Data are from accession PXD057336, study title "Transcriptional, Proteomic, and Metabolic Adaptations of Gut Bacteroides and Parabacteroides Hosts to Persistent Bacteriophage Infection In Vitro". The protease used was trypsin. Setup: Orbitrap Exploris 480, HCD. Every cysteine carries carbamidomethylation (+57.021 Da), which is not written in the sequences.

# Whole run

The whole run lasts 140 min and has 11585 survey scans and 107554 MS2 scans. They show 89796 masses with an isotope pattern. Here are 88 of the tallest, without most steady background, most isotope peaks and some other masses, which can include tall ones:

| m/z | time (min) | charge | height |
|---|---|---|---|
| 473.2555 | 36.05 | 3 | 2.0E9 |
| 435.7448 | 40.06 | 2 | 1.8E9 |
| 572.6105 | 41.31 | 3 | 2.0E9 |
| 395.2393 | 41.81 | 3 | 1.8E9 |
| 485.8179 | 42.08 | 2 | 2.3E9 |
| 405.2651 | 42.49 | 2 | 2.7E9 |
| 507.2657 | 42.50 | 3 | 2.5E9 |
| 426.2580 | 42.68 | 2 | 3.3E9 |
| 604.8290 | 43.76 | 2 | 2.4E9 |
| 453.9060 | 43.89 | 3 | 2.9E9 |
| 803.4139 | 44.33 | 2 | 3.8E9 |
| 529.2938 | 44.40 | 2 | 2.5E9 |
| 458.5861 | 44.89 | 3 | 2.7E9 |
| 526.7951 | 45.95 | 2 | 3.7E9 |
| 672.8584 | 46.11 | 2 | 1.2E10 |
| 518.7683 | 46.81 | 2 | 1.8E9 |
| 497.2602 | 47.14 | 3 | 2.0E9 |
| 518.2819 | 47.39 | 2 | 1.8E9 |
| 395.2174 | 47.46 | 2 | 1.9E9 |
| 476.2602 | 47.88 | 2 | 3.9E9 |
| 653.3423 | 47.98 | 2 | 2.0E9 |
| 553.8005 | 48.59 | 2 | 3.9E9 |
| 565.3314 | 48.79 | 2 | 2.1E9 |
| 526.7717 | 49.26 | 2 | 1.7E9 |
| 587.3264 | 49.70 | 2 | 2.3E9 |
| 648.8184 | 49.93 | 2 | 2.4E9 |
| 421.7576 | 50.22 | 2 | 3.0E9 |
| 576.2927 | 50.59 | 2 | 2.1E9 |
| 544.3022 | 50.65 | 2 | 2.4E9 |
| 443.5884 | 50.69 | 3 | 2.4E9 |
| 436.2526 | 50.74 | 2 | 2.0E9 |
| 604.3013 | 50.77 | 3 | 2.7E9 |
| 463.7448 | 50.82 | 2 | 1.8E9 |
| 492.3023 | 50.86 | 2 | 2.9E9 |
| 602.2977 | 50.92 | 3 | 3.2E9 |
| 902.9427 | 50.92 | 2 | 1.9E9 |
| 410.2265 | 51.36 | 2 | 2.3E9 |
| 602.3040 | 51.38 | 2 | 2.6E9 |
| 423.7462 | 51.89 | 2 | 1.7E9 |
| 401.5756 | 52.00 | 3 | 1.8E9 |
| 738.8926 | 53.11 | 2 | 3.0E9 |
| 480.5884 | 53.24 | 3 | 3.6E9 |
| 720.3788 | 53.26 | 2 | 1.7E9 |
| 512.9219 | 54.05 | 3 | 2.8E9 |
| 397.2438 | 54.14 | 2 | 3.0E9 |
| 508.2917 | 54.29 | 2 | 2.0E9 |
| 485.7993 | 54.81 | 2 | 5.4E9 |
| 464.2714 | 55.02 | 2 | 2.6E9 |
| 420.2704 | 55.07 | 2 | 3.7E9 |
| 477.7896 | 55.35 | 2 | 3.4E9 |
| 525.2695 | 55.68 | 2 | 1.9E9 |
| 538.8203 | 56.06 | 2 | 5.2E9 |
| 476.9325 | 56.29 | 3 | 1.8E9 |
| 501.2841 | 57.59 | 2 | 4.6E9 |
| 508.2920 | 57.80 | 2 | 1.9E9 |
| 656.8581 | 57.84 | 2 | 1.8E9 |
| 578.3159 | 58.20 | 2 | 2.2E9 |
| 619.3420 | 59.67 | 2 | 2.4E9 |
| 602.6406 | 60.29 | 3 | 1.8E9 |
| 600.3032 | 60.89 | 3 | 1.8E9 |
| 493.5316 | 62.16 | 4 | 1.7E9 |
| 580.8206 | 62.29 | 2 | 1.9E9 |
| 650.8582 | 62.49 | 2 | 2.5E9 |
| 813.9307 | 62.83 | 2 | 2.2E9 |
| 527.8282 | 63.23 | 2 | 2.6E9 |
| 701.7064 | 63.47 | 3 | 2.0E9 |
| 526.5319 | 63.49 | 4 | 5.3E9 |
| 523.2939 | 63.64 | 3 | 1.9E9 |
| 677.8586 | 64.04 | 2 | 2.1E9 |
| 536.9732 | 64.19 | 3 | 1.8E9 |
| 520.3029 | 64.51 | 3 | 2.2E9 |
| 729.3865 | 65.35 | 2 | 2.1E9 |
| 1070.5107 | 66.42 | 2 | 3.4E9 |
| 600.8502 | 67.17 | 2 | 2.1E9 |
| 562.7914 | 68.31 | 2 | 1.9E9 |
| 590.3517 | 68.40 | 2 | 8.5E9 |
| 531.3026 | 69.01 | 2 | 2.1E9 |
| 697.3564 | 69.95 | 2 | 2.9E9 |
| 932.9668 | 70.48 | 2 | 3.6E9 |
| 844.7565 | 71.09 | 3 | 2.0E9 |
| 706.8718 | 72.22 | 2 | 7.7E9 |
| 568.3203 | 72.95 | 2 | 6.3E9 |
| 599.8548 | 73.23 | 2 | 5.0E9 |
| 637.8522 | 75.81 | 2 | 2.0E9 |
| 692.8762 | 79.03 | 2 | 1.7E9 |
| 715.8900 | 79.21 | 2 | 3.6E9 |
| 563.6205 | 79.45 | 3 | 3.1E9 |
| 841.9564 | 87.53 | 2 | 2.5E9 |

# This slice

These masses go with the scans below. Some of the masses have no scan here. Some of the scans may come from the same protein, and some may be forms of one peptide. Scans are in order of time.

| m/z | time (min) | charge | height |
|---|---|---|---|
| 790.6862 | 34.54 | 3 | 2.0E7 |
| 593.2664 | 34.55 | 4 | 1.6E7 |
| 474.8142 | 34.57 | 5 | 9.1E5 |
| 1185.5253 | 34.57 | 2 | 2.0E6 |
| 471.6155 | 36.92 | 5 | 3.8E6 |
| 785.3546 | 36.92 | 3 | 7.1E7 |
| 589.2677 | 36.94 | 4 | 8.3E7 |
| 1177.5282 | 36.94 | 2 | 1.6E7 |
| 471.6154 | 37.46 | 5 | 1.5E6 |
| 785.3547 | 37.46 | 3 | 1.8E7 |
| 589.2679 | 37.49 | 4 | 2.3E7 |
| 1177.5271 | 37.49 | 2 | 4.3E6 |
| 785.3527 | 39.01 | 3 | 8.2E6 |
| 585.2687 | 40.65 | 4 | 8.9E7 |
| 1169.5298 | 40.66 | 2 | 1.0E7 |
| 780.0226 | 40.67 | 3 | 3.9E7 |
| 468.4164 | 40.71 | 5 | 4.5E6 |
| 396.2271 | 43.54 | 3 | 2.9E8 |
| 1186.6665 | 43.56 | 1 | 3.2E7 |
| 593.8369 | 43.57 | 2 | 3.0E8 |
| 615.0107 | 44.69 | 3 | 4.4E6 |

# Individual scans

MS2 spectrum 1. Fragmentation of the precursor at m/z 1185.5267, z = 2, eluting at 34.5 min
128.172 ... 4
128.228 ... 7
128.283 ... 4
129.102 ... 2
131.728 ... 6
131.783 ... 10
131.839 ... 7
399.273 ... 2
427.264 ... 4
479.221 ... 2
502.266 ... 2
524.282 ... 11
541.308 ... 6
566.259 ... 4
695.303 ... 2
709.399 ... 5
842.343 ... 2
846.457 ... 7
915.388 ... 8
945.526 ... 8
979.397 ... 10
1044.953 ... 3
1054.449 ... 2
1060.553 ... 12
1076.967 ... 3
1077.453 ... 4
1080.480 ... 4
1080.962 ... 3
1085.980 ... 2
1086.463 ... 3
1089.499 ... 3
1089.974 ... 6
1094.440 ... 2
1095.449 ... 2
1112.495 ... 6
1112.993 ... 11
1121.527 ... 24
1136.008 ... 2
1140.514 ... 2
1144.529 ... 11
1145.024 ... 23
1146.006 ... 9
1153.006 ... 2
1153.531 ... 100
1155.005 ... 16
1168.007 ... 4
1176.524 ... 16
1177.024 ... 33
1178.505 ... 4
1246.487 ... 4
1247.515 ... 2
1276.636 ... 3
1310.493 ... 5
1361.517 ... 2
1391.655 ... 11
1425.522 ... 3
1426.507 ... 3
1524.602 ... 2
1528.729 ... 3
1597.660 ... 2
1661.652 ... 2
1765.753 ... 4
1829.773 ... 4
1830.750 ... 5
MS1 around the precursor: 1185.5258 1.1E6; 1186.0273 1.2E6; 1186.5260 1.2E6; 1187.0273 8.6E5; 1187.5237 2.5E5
Ranked matches: {"KANINPAHVDSEDHM(ox)ESNM(ox)AK": "99%"}
From: Elongation factor Ts (tsf, A0A3E4I2N3, Bacteroides intestinalis)
Annotated peaks:
129.102	y1-H2O
399.273	a4
427.264	b4
479.221	y4
502.266	y5-CH4SO
524.282	b5-NH3
541.308	b5
566.259	y5
695.303	y6
709.399	b7
842.343	y7
846.457	b8
915.388	y16++
945.526	b9
979.397	y8
1060.553	b10
1076.967	b19++
1077.453	y19-NH3++
1085.980	y19++
1094.440	y9
1095.449	y9 iso1
1112.495	b20++
1112.993	b20++ iso1
1153.531	precursor-CH4SO++
1176.524	precursor-H2O++
1177.024	precursor-NH3++
1276.636	b12
1310.493	y11
1391.655	b13
1425.522	y12
1524.602	y13
1528.729	b14
1597.660	y14-CH4SO
1661.652	y14
1765.753	y16-CH4SO
1829.773	y16

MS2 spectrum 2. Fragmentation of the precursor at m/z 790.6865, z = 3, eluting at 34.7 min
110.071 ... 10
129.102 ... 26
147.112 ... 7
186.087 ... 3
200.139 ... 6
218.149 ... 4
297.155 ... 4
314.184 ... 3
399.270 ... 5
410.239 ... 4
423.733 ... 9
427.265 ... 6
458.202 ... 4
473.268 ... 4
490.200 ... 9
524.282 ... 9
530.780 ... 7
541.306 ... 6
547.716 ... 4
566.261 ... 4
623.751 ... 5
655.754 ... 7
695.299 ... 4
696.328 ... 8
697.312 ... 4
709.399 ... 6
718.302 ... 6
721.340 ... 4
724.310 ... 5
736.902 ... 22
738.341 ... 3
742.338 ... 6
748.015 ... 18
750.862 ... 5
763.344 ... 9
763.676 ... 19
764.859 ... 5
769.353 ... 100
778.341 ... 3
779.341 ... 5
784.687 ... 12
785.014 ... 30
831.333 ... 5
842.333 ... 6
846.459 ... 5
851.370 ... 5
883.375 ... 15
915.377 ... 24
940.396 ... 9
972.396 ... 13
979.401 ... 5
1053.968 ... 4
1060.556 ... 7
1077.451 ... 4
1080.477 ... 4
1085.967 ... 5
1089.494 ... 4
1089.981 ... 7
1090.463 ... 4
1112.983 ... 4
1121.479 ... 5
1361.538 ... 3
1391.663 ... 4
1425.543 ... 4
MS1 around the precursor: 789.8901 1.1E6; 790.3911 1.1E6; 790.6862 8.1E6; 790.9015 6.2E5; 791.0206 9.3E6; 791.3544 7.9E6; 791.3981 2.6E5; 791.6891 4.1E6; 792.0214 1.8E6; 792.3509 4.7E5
Same neutral mass as scan 1, at another charge and at about the same time. Recurring here: that scan's b13, y5, y6, y7, y8, y12, y16++ and y19++.
Ranked matches: {"KANINPAHVDSEDHM(ox)ESNM(ox)AK": "99%"}
From: Elongation factor Ts (tsf, A0A3E4I2N3, Bacteroides intestinalis)
Annotated peaks:
110.071	H immonium
129.102	y1-H2O
147.112	y1
186.087	internal-AN
200.139	b2
218.149	y2
297.155	b3-NH3
314.184	b3
399.270	a4
410.239	b4-NH3
423.733	b8++
427.265	b4
458.202	y8-CH4SO++
473.268	b9++
490.200	y8++
524.282	b5-NH3
530.780	b10++
541.306	b5
547.716	y9++
566.261	y5
623.751	y11-CH4SO++
655.754	y11++
695.299	y6
696.328	b13++
709.399	b7
724.310	y19+++
764.859	b14++
769.353	precursor-CH4SO+++
778.341	y7-CH4SO
784.687	precursor-H2O+++
785.014	precursor-NH3+++
831.333	y14++
842.333	y7
846.459	b8
883.375	y16-CH4SO++
915.377	y16++
940.396	y17-CH4SO++
972.396	y17++
979.401	y8
1060.556	b10
1077.451	y19-NH3++
1085.967	y19++
1112.983	y20-NH3++
1121.479	y20++
1391.663	b13
1425.543	y12

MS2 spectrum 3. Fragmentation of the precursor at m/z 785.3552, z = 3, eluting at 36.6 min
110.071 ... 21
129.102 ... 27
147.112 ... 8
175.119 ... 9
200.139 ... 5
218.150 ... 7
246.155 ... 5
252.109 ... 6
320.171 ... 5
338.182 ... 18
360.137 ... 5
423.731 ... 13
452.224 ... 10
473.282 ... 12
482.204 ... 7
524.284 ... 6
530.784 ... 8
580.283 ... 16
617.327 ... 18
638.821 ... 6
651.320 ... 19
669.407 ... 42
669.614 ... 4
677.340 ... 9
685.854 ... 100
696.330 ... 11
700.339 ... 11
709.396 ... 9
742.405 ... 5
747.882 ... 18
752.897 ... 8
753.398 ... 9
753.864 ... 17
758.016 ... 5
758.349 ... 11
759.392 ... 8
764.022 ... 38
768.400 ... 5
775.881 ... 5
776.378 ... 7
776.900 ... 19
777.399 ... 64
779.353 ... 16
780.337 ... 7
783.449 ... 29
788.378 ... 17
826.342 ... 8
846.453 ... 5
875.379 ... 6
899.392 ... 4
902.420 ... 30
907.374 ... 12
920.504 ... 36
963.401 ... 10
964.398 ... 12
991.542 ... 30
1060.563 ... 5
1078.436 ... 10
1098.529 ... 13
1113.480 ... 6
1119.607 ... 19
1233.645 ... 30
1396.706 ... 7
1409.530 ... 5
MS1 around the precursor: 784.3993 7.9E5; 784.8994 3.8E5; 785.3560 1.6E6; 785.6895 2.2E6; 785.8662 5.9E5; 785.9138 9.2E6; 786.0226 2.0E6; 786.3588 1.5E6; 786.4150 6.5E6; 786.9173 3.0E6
Against scan 2, the neutral mass is about 15.99 Da lighter. Shared peaks include that scan's b7, b8, b8++, b10, b10++, b13++, y1 and y2. Moved by the same mass, divided by the ion's charge: that scan's y7 to 826.342, y8 to 963.401, y8++ to 482.204, y12 to 1409.530, y16++ to 907.374.
Ranked matches: {"KANINPAHVDSEDHM(ox)ESNMAK": "55%", "KANINPAHVDSEDHMESNM(ox)AK": "45%"}
Too few site-determining ions to place the modification firmly.
From: Elongation factor Ts (tsf, A0A3E4I2N3, Bacteroides intestinalis)
Annotated peaks for the leading candidate:
110.071	H immonium
129.102	y1-H2O
147.112	y1
200.139	b2
218.150	y2
423.731	b8++
482.204	y8++
524.284	b5-NH3
530.784	b10++
638.821	b12++
696.330	b13++
709.396	b7
764.022	precursor-CH4SO+++
779.353	precursor-H2O+++
826.342	y7
846.453	b8
875.379	y16-CH4SO++
907.374	y16++
963.401	y8
964.398	y17++
1060.563	b10
1078.436	y9
1113.480	y20++
1409.530	y12
Further peaks fit a co-eluting peptide: SIHNQAHNPVGAVAR, 2+, precursor 785.91. Ions: y1 175.119, y2 246.155, b3 338.182, b4 452.224, y5 473.282, b5 580.283, b6 651.320, y7 669.407, y8 783.449, b7 788.378, b8 902.420, y9 920.504, y10 991.542, y11 1119.607, y12 1233.645, b14 1396.706

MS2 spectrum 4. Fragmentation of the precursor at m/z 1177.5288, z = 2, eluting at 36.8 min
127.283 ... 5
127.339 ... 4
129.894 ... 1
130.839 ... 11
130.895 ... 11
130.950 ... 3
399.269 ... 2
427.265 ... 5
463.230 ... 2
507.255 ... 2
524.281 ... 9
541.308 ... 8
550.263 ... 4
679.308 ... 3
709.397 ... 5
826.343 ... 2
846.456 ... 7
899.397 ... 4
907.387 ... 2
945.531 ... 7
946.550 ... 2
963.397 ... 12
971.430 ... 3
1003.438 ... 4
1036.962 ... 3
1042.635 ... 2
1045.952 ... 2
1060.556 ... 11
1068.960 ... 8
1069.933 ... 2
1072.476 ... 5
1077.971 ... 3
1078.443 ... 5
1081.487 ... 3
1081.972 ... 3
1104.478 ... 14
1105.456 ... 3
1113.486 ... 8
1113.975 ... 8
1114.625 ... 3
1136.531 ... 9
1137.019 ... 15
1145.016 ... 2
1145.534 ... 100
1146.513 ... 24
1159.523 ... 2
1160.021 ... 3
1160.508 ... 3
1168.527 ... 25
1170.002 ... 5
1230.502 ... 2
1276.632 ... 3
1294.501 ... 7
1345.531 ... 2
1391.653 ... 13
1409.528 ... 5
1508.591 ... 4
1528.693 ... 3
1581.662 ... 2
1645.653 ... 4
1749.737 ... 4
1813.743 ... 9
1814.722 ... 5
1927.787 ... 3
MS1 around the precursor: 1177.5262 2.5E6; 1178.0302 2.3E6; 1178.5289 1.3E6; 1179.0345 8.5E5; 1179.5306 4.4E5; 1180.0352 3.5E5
Relative to scan 2, the neutral mass is about 15.99 Da lighter. Recurring here: scan 2's b4, b5, b7, b8, b10 and b13. Shifted by that mass: scan 2's y5 to 550.263, y6 to 679.308, y7 to 826.343, y8 to 963.397, y12 to 1409.528.
Ranked matches: {"KANINPAHVDSEDHM(ox)ESNMAK": "99%"}
From: Elongation factor Ts (tsf, A0A3E4I2N3, Bacteroides intestinalis)
Annotated peaks:
399.269	a4
427.265	b4
463.230	y4
524.281	b5-NH3
541.308	b5
550.263	y5
679.308	y6
709.397	b7
826.343	y7
846.456	b8
899.397	y8-CH4SO
907.387	y16++
945.531	b9
963.397	y8
1003.438	b18++
1060.556	b10
1068.960	b19++
1077.971	y19++
1078.443	y9
1081.487	y20-CH4SO++
1104.478	b20++
1113.486	y20++
1145.534	precursor-CH4SO++
1168.527	precursor-H2O++
1230.502	y11-CH4SO
1276.632	b12
1294.501	y11
1345.531	y12-CH4SO
1391.653	b13
1409.528	y12
1508.591	y13
1528.693	b14
1581.662	y14-CH4SO
1645.653	y14
1749.737	y16-CH4SO
1813.743	y16
1927.787	y17

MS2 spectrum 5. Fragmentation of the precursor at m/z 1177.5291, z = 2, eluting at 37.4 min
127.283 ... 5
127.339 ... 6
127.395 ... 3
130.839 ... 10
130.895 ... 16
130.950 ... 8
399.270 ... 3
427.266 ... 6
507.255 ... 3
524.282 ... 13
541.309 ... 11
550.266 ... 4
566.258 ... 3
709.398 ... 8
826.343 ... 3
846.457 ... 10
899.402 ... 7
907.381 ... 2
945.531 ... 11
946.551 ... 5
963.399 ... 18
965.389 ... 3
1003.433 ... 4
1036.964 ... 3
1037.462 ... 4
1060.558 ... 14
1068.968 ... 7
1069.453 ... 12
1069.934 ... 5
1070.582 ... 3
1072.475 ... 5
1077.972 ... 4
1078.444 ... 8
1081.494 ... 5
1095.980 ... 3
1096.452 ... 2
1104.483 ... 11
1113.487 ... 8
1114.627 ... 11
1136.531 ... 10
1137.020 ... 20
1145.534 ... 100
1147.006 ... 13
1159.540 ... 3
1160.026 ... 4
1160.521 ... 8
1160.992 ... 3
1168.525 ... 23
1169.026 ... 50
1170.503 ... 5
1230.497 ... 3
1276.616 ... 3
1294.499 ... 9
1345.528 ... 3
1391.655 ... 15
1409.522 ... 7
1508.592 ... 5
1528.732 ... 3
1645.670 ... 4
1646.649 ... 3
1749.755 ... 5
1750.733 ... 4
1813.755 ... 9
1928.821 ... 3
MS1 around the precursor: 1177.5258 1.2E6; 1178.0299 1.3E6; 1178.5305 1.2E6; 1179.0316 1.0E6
Same precursor as scan 4. The peaks in common include scan 4's y11, y12, y13, y14, y16, y16++, y19++ and y20++.
Ranked matches: {"KANINPAHVDSEDHM(ox)ESNMAK": "85%", "KANINPAHVDSEDHMESNM(ox)AK": "10%"}
Too few site-determining ions to place the modification firmly.
From: Elongation factor Ts (tsf, A0A3E4I2N3, Bacteroides intestinalis)
Annotated peaks for the leading candidate:
399.270	a4
427.266	b4
524.282	b5-NH3
541.309	b5
550.266	y5
709.398	b7
826.343	y7
846.457	b8
899.402	y8-CH4SO
907.381	y16++
945.531	b9
963.399	y8
1003.433	b18++
1060.558	b10
1068.968	b19++
1069.453	y19-NH3++
1077.972	y19++
1078.444	y9
1095.980	b20-NH3++
1104.483	b20++
1113.487	y20++
1145.534	precursor-CH4SO++
1168.525	precursor-H2O++
1169.026	precursor-NH3++
1230.497	y11-CH4SO
1276.616	b12
1294.499	y11
1345.528	y12-CH4SO
1391.655	b13
1409.522	y12
1508.592	y13
1528.732	b14
1645.670	y14
1749.755	y16-CH4SO
1813.755	y16

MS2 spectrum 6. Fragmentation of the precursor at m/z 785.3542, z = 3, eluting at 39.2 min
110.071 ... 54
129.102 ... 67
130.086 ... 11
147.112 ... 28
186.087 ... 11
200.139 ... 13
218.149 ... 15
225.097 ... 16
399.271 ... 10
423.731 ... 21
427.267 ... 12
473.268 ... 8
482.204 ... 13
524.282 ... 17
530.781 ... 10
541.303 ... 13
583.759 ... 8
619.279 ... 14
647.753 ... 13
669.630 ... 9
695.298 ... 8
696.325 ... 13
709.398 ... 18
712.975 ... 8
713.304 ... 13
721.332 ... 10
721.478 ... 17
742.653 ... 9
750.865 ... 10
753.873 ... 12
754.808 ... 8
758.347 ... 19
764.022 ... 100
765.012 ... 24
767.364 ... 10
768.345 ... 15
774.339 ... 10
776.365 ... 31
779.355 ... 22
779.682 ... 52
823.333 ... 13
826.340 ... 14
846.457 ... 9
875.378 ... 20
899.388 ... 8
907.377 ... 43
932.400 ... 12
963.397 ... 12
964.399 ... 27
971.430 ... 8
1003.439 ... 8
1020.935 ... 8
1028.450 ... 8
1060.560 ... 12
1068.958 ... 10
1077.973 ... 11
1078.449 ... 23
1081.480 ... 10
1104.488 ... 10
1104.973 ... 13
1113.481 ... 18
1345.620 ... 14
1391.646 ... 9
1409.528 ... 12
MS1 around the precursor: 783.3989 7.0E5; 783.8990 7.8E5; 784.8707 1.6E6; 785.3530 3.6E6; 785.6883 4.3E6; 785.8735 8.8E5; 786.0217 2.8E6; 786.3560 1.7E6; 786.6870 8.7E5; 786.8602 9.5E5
Same neutral mass as scan 4, at another charge, but 2 min later. A modification may sit on another residue here, which would move the fragments between the two sites. Shared peaks include that scan's b19++, b20++, y7, y8, y12, y16++, y19++ and y20++.
Ranked matches: {"KANINPAHVDSEDHMESNM(ox)AK": "60%", "KANINPAHVDSEDHM(ox)ESNMAK": "35%"}
Too few site-determining ions to place the modification firmly.
From: Elongation factor Ts (tsf, A0A3E4I2N3, Bacteroides intestinalis)
Annotated peaks for the leading candidate:
110.071	H immonium
129.102	y1-H2O
130.086	y1-NH3
147.112	y1
186.087	internal-AN
200.139	b2
218.149	y2
399.271	a4
423.731	b8++
427.267	b4
473.268	b9++
482.204	y8++
524.282	b5-NH3
530.781	b10++
541.303	b5
647.753	y11++
695.298	y6
696.325	b13++
709.398	b7
742.653	y20+++
754.808	y13++
764.022	precursor-CH4SO+++
779.355	precursor-H2O+++
779.682	precursor-NH3+++
823.333	y14++
826.340	y7
846.457	b8
875.378	y16-CH4SO++
907.377	y16++
932.400	y17-CH4SO++
963.397	y8
964.399	y17++
1020.935	y18++
1060.560	b10
1068.958	b19++
1077.973	y19++
1081.480	y20-CH4SO++
1104.488	b20++
1104.973	y20-NH3++
1113.481	y20++
1391.646	b13
1409.528	y12

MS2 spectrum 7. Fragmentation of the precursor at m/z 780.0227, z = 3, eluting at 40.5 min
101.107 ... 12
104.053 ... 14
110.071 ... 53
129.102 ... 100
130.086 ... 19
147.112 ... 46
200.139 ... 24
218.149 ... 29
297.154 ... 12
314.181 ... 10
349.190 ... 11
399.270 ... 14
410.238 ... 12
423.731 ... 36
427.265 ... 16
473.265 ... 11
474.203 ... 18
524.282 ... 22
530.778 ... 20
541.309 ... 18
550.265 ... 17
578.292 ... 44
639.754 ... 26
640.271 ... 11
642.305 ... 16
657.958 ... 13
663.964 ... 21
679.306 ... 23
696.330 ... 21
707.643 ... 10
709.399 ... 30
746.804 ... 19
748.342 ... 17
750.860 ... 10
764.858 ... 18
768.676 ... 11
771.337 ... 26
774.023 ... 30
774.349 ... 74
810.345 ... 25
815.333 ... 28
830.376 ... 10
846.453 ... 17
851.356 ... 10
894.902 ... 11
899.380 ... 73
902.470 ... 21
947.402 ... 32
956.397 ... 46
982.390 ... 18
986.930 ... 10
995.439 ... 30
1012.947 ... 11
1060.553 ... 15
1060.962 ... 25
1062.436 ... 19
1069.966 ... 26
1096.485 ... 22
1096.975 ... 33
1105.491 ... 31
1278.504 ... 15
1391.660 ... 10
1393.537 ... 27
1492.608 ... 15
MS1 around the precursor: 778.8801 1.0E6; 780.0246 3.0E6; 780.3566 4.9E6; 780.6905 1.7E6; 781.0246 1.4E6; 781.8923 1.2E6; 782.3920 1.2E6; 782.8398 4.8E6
Relative to scan 4, the neutral mass is about 16.00 Da lighter. Recurring here: that scan's b4, b5, b7, b8, b10, b13, y5 and y6. Shifted by that mass, divided by the ion's charge: that scan's b18++ to 995.439, b19++ to 1060.962, b20++ to 1096.485, y7 to 810.345, y8 to 947.402.
Ranked matches: {"KANINPAHVDSEDHMESNMAK": "99%"}
From: Elongation factor Ts (tsf, A0A3E4I2N3, Bacteroides intestinalis)
Annotated peaks:
101.107	a1
104.053	M immonium
110.071	H immonium
129.102	y1-H2O
130.086	y1-NH3
147.112	y1
200.139	b2
218.149	y2
297.154	b3-NH3
314.181	b3
349.190	y3
399.270	a4
410.238	b4-NH3
423.731	b8++
427.265	b4
473.265	b9++
474.203	y8++
524.282	b5-NH3
530.778	b10++
541.309	b5
550.265	y5
639.754	y11++
679.306	y6
696.330	b13++
709.399	b7
746.804	y13++
764.858	b14++
774.023	precursor-H2O+++
774.349	precursor-NH3+++
810.345	y7
815.333	y14++
830.376	b15++
846.453	b8
894.902	b16++
899.380	y16++
947.402	y8
956.397	y17++
986.930	b18-NH3++
995.439	b18++
1012.947	y18++
1060.553	b10
1060.962	b19++
1062.436	y9
1069.966	y19++
1096.485	b20++
1096.975	y20-NH3++
1105.491	y20++
1278.504	y11
1391.660	b13
1393.537	y12
1492.608	y13

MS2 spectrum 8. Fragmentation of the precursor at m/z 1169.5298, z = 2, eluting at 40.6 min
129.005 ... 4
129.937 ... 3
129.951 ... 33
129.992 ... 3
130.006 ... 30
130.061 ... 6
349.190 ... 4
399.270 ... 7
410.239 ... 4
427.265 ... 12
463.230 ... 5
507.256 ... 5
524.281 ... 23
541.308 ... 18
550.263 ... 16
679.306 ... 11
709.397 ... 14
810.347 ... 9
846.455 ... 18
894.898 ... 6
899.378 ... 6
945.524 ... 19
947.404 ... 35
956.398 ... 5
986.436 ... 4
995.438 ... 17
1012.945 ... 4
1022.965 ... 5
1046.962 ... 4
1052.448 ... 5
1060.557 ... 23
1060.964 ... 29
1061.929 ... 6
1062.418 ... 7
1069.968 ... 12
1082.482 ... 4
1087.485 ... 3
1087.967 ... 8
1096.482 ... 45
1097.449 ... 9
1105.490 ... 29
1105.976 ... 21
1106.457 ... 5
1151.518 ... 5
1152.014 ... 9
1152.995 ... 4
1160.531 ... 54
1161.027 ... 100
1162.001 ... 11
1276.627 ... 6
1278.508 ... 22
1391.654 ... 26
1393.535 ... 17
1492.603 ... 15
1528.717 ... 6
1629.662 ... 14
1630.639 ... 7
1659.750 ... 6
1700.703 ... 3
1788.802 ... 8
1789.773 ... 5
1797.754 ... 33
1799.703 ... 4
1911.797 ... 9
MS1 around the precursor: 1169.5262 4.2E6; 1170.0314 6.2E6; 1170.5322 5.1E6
The same neutral mass as scan 7, in a different charge state and at about the same time. Shared peaks include scan 7's y11, y12, y13, y16++, y17++, y18++, y19++ and y20++.
Ranked matches: {"KANINPAHVDSEDHMESNMAK": "99%"}
From: Elongation factor Ts (tsf, A0A3E4I2N3, Bacteroides intestinalis)
Annotated peaks:
349.190	y3
399.270	a4
410.239	b4-NH3
427.265	b4
463.230	y4
524.281	b5-NH3
541.308	b5
550.263	y5
679.306	y6
709.397	b7
810.347	y7
846.455	b8
894.898	b16++
899.378	y16++
945.524	b9
947.404	y8
956.398	y17++
986.436	b18-H2O++
995.438	b18++
1012.945	y18++
1052.448	b19-NH3++
1060.557	b10
1060.964	b19++
1069.968	y19++
1087.485	b20-H2O++
1087.967	b20-NH3++
1096.482	b20++
1105.490	y20++
1160.531	precursor-H2O++
1161.027	precursor-NH3++
1276.627	b12
1278.508	y11
1391.654	b13
1393.535	y12
1492.603	y13
1528.717	b14
1629.662	y14
1659.750	b15
1700.703	y15
1788.802	b16
1797.754	y16
1911.797	y17

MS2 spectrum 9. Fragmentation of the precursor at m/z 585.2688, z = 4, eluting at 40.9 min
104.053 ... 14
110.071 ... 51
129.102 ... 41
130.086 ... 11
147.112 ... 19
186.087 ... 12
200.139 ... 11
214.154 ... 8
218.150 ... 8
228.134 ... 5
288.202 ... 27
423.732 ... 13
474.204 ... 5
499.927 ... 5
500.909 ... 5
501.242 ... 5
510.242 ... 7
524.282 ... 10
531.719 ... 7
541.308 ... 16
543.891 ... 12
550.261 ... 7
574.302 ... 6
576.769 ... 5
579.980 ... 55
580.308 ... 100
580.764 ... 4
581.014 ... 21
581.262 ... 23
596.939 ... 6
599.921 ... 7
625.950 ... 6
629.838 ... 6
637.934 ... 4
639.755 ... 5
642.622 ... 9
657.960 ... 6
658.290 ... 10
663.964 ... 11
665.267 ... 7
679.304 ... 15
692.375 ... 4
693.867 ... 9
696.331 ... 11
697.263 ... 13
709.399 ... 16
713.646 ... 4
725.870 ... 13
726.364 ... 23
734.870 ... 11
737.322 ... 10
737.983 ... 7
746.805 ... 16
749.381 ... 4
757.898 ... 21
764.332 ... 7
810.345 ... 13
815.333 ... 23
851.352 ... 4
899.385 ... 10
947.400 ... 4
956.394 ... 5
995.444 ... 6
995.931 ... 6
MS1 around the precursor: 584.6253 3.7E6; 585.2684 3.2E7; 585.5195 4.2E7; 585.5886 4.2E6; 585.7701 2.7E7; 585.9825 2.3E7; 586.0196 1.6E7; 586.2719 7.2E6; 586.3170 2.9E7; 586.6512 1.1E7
The same neutral mass as scan 7, at another charge and at about the same time. Recurring here: that scan's y7, y8, y8++, y11++, y13++, y14++, y16++ and y17++.
Ranked matches: {"KANINPAHVDSEDHMESNMAK": "99%"}
From: Elongation factor Ts (tsf, A0A3E4I2N3, Bacteroides intestinalis)
Annotated peaks:
104.053	M immonium
110.071	H immonium
129.102	y1-H2O
130.086	y1-NH3
147.112	y1
186.087	internal-AN
200.139	b2
218.150	y2
228.134	internal-NI
423.732	b8++
474.204	y8++
510.242	b14+++
524.282	b5-NH3
531.719	y9++
541.308	b5
543.891	y14+++
550.261	y5
574.302	b11++
580.764	precursor-H2O++++
581.014	precursor-NH3++++
581.262	precursor-NH3++++ iso1
596.939	b16+++
599.921	y16+++
625.950	b17+++
637.934	y17+++
639.755	y11++
663.964	b18+++
679.304	y6
692.375	b7-NH3
696.331	b13++
697.263	y12++
709.399	b7
713.646	y19+++
737.322	y20+++
746.805	y13++
810.345	y7
815.333	y14++
899.385	y16++
947.400	y8
956.394	y17++
995.444	b18++

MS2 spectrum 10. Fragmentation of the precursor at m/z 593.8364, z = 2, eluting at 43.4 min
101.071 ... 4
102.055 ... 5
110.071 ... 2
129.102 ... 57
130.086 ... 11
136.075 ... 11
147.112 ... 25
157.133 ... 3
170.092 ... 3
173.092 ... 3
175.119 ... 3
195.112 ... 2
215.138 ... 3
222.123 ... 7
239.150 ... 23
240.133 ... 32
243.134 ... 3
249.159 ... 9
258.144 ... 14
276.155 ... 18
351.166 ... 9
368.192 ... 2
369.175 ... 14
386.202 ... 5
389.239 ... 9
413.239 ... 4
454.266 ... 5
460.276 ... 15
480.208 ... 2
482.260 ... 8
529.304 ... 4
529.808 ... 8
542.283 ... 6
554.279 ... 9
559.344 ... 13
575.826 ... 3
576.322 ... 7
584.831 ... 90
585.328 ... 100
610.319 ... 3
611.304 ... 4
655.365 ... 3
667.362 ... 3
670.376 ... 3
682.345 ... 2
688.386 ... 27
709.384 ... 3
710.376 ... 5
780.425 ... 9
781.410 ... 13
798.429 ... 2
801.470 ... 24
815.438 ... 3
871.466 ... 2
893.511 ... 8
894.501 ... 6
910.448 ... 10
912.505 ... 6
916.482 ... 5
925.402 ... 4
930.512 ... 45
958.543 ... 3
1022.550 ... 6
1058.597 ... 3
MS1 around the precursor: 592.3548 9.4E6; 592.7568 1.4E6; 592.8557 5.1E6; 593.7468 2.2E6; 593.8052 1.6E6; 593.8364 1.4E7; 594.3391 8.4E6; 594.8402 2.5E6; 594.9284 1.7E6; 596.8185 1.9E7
Ranked matches: {"QKEIEVAIEK": "99%"}
From: Elongation factor Ts (tsf, A0A3E4I2N3, Bacteroides intestinalis)
Annotated peaks:
101.071	a1
102.055	E immonium
129.102	y1-H2O
130.086	y1-NH3
147.112	y1
215.138	internal-EI-CO
239.150	b2-H2O
240.133	b2-NH3
243.134	internal-EI
258.144	y2-H2O
276.155	y2
368.192	b3-H2O
369.175	b3-NH3
386.202	b3
389.239	y3
413.239	internal-IEVA
460.276	y4
482.260	b4-NH3
529.808	y9++
559.344	y5
584.831	precursor-H2O++
585.328	precursor-NH3++
610.319	b5-H2O
611.304	b5-NH3
670.376	y6-H2O
688.386	y6
709.384	b6-H2O
710.376	b6-NH3
780.425	b7-H2O
781.410	b7-NH3
798.429	b7
801.470	y7
893.511	b8-H2O
912.505	y8-H2O
930.512	y8
1022.550	b9-H2O

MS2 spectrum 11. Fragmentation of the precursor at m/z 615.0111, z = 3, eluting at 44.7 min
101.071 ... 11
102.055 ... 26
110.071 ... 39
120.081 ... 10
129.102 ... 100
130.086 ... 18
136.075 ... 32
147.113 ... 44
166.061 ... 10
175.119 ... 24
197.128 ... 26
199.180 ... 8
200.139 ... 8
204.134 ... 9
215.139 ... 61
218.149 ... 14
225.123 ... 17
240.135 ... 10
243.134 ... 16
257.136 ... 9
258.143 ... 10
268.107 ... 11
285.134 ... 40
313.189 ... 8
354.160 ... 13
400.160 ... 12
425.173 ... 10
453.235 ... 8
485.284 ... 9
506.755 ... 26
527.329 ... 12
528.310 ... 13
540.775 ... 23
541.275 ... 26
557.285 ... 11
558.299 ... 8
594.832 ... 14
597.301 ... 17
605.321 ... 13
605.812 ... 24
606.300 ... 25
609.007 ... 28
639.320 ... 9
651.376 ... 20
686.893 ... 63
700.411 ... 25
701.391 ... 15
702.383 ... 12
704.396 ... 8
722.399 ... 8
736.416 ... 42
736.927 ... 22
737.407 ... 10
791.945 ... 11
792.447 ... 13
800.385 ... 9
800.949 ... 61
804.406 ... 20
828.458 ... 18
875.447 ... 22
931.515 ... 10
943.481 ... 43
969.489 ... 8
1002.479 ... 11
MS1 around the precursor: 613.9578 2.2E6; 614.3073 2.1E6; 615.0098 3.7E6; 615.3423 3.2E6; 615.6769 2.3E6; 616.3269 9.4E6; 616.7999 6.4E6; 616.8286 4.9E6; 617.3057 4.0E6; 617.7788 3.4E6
Ranked matches: {"EIEVAIEKTKAEQVQK": "99%"}
From: Elongation factor Ts (tsf, A0A3E4I2N3, Bacteroides intestinalis)
Annotated peaks:
101.071	Q immonium
102.055	a1
129.102	y1-H2O
130.086	y1-NH3
147.113	y1
215.139	a2
225.123	b2-H2O
243.134	b2
258.143	y2-NH3
453.235	b4-H2O
594.832	y10++
609.007	precursor-H2O+++
651.376	y11++
686.893	y12++
702.383	y6
791.945	y14-H2O++
792.447	y14-H2O++ iso1
800.949	y14++
931.515	y8

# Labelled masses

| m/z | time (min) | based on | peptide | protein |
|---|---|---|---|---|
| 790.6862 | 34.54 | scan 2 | KANINPAHVDSEDHM(ox)ESNM(ox)AK | tsf |
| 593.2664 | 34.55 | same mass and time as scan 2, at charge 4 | KANINPAHVDSEDHM(ox)ESNM(ox)AK | tsf |
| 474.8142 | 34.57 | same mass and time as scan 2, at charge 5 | KANINPAHVDSEDHM(ox)ESNM(ox)AK | tsf |
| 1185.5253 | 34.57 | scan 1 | KANINPAHVDSEDHM(ox)ESNM(ox)AK | tsf |
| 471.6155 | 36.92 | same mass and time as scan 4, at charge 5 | KANINPAHVDSEDHM(ox)ESNMAK | tsf |
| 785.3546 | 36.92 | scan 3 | KANINPAHVDSEDHM(ox)ESNMAK (site uncertain) | tsf |
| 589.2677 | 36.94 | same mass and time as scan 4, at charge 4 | KANINPAHVDSEDHM(ox)ESNMAK | tsf |
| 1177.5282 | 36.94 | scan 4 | KANINPAHVDSEDHM(ox)ESNMAK | tsf |
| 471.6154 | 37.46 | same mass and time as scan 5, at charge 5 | KANINPAHVDSEDHM(ox)ESNMAK (site uncertain) | tsf |
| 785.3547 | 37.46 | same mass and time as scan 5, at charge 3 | KANINPAHVDSEDHM(ox)ESNMAK (site uncertain) | tsf |
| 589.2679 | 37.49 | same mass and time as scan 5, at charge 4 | KANINPAHVDSEDHM(ox)ESNMAK (site uncertain) | tsf |
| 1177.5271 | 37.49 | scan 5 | KANINPAHVDSEDHM(ox)ESNMAK (site uncertain) | tsf |
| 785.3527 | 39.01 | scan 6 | KANINPAHVDSEDHMESNM(ox)AK (site uncertain) | tsf |
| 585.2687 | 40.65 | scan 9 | KANINPAHVDSEDHMESNMAK | tsf |
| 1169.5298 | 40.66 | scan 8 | KANINPAHVDSEDHMESNMAK | tsf |
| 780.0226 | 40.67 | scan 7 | KANINPAHVDSEDHMESNMAK | tsf |
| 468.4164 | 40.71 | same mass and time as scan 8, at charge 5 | KANINPAHVDSEDHMESNMAK | tsf |
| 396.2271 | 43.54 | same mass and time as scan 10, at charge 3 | QKEIEVAIEK | tsf |
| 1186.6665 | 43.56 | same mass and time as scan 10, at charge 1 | QKEIEVAIEK | tsf |
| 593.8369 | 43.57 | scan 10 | QKEIEVAIEK | tsf |
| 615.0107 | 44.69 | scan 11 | EIEVAIEKTKAEQVQK | tsf |

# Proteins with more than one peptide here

- Scans 1, 2, 3, 4, 5, 6, 7, 8, 9, 10 and 11: 3 peptides of Elongation factor Ts (tsf, A0A3E4I2N3, Bacteroides intestinalis). These scans cover residues 200-217 and 225-245 of its 330 residues.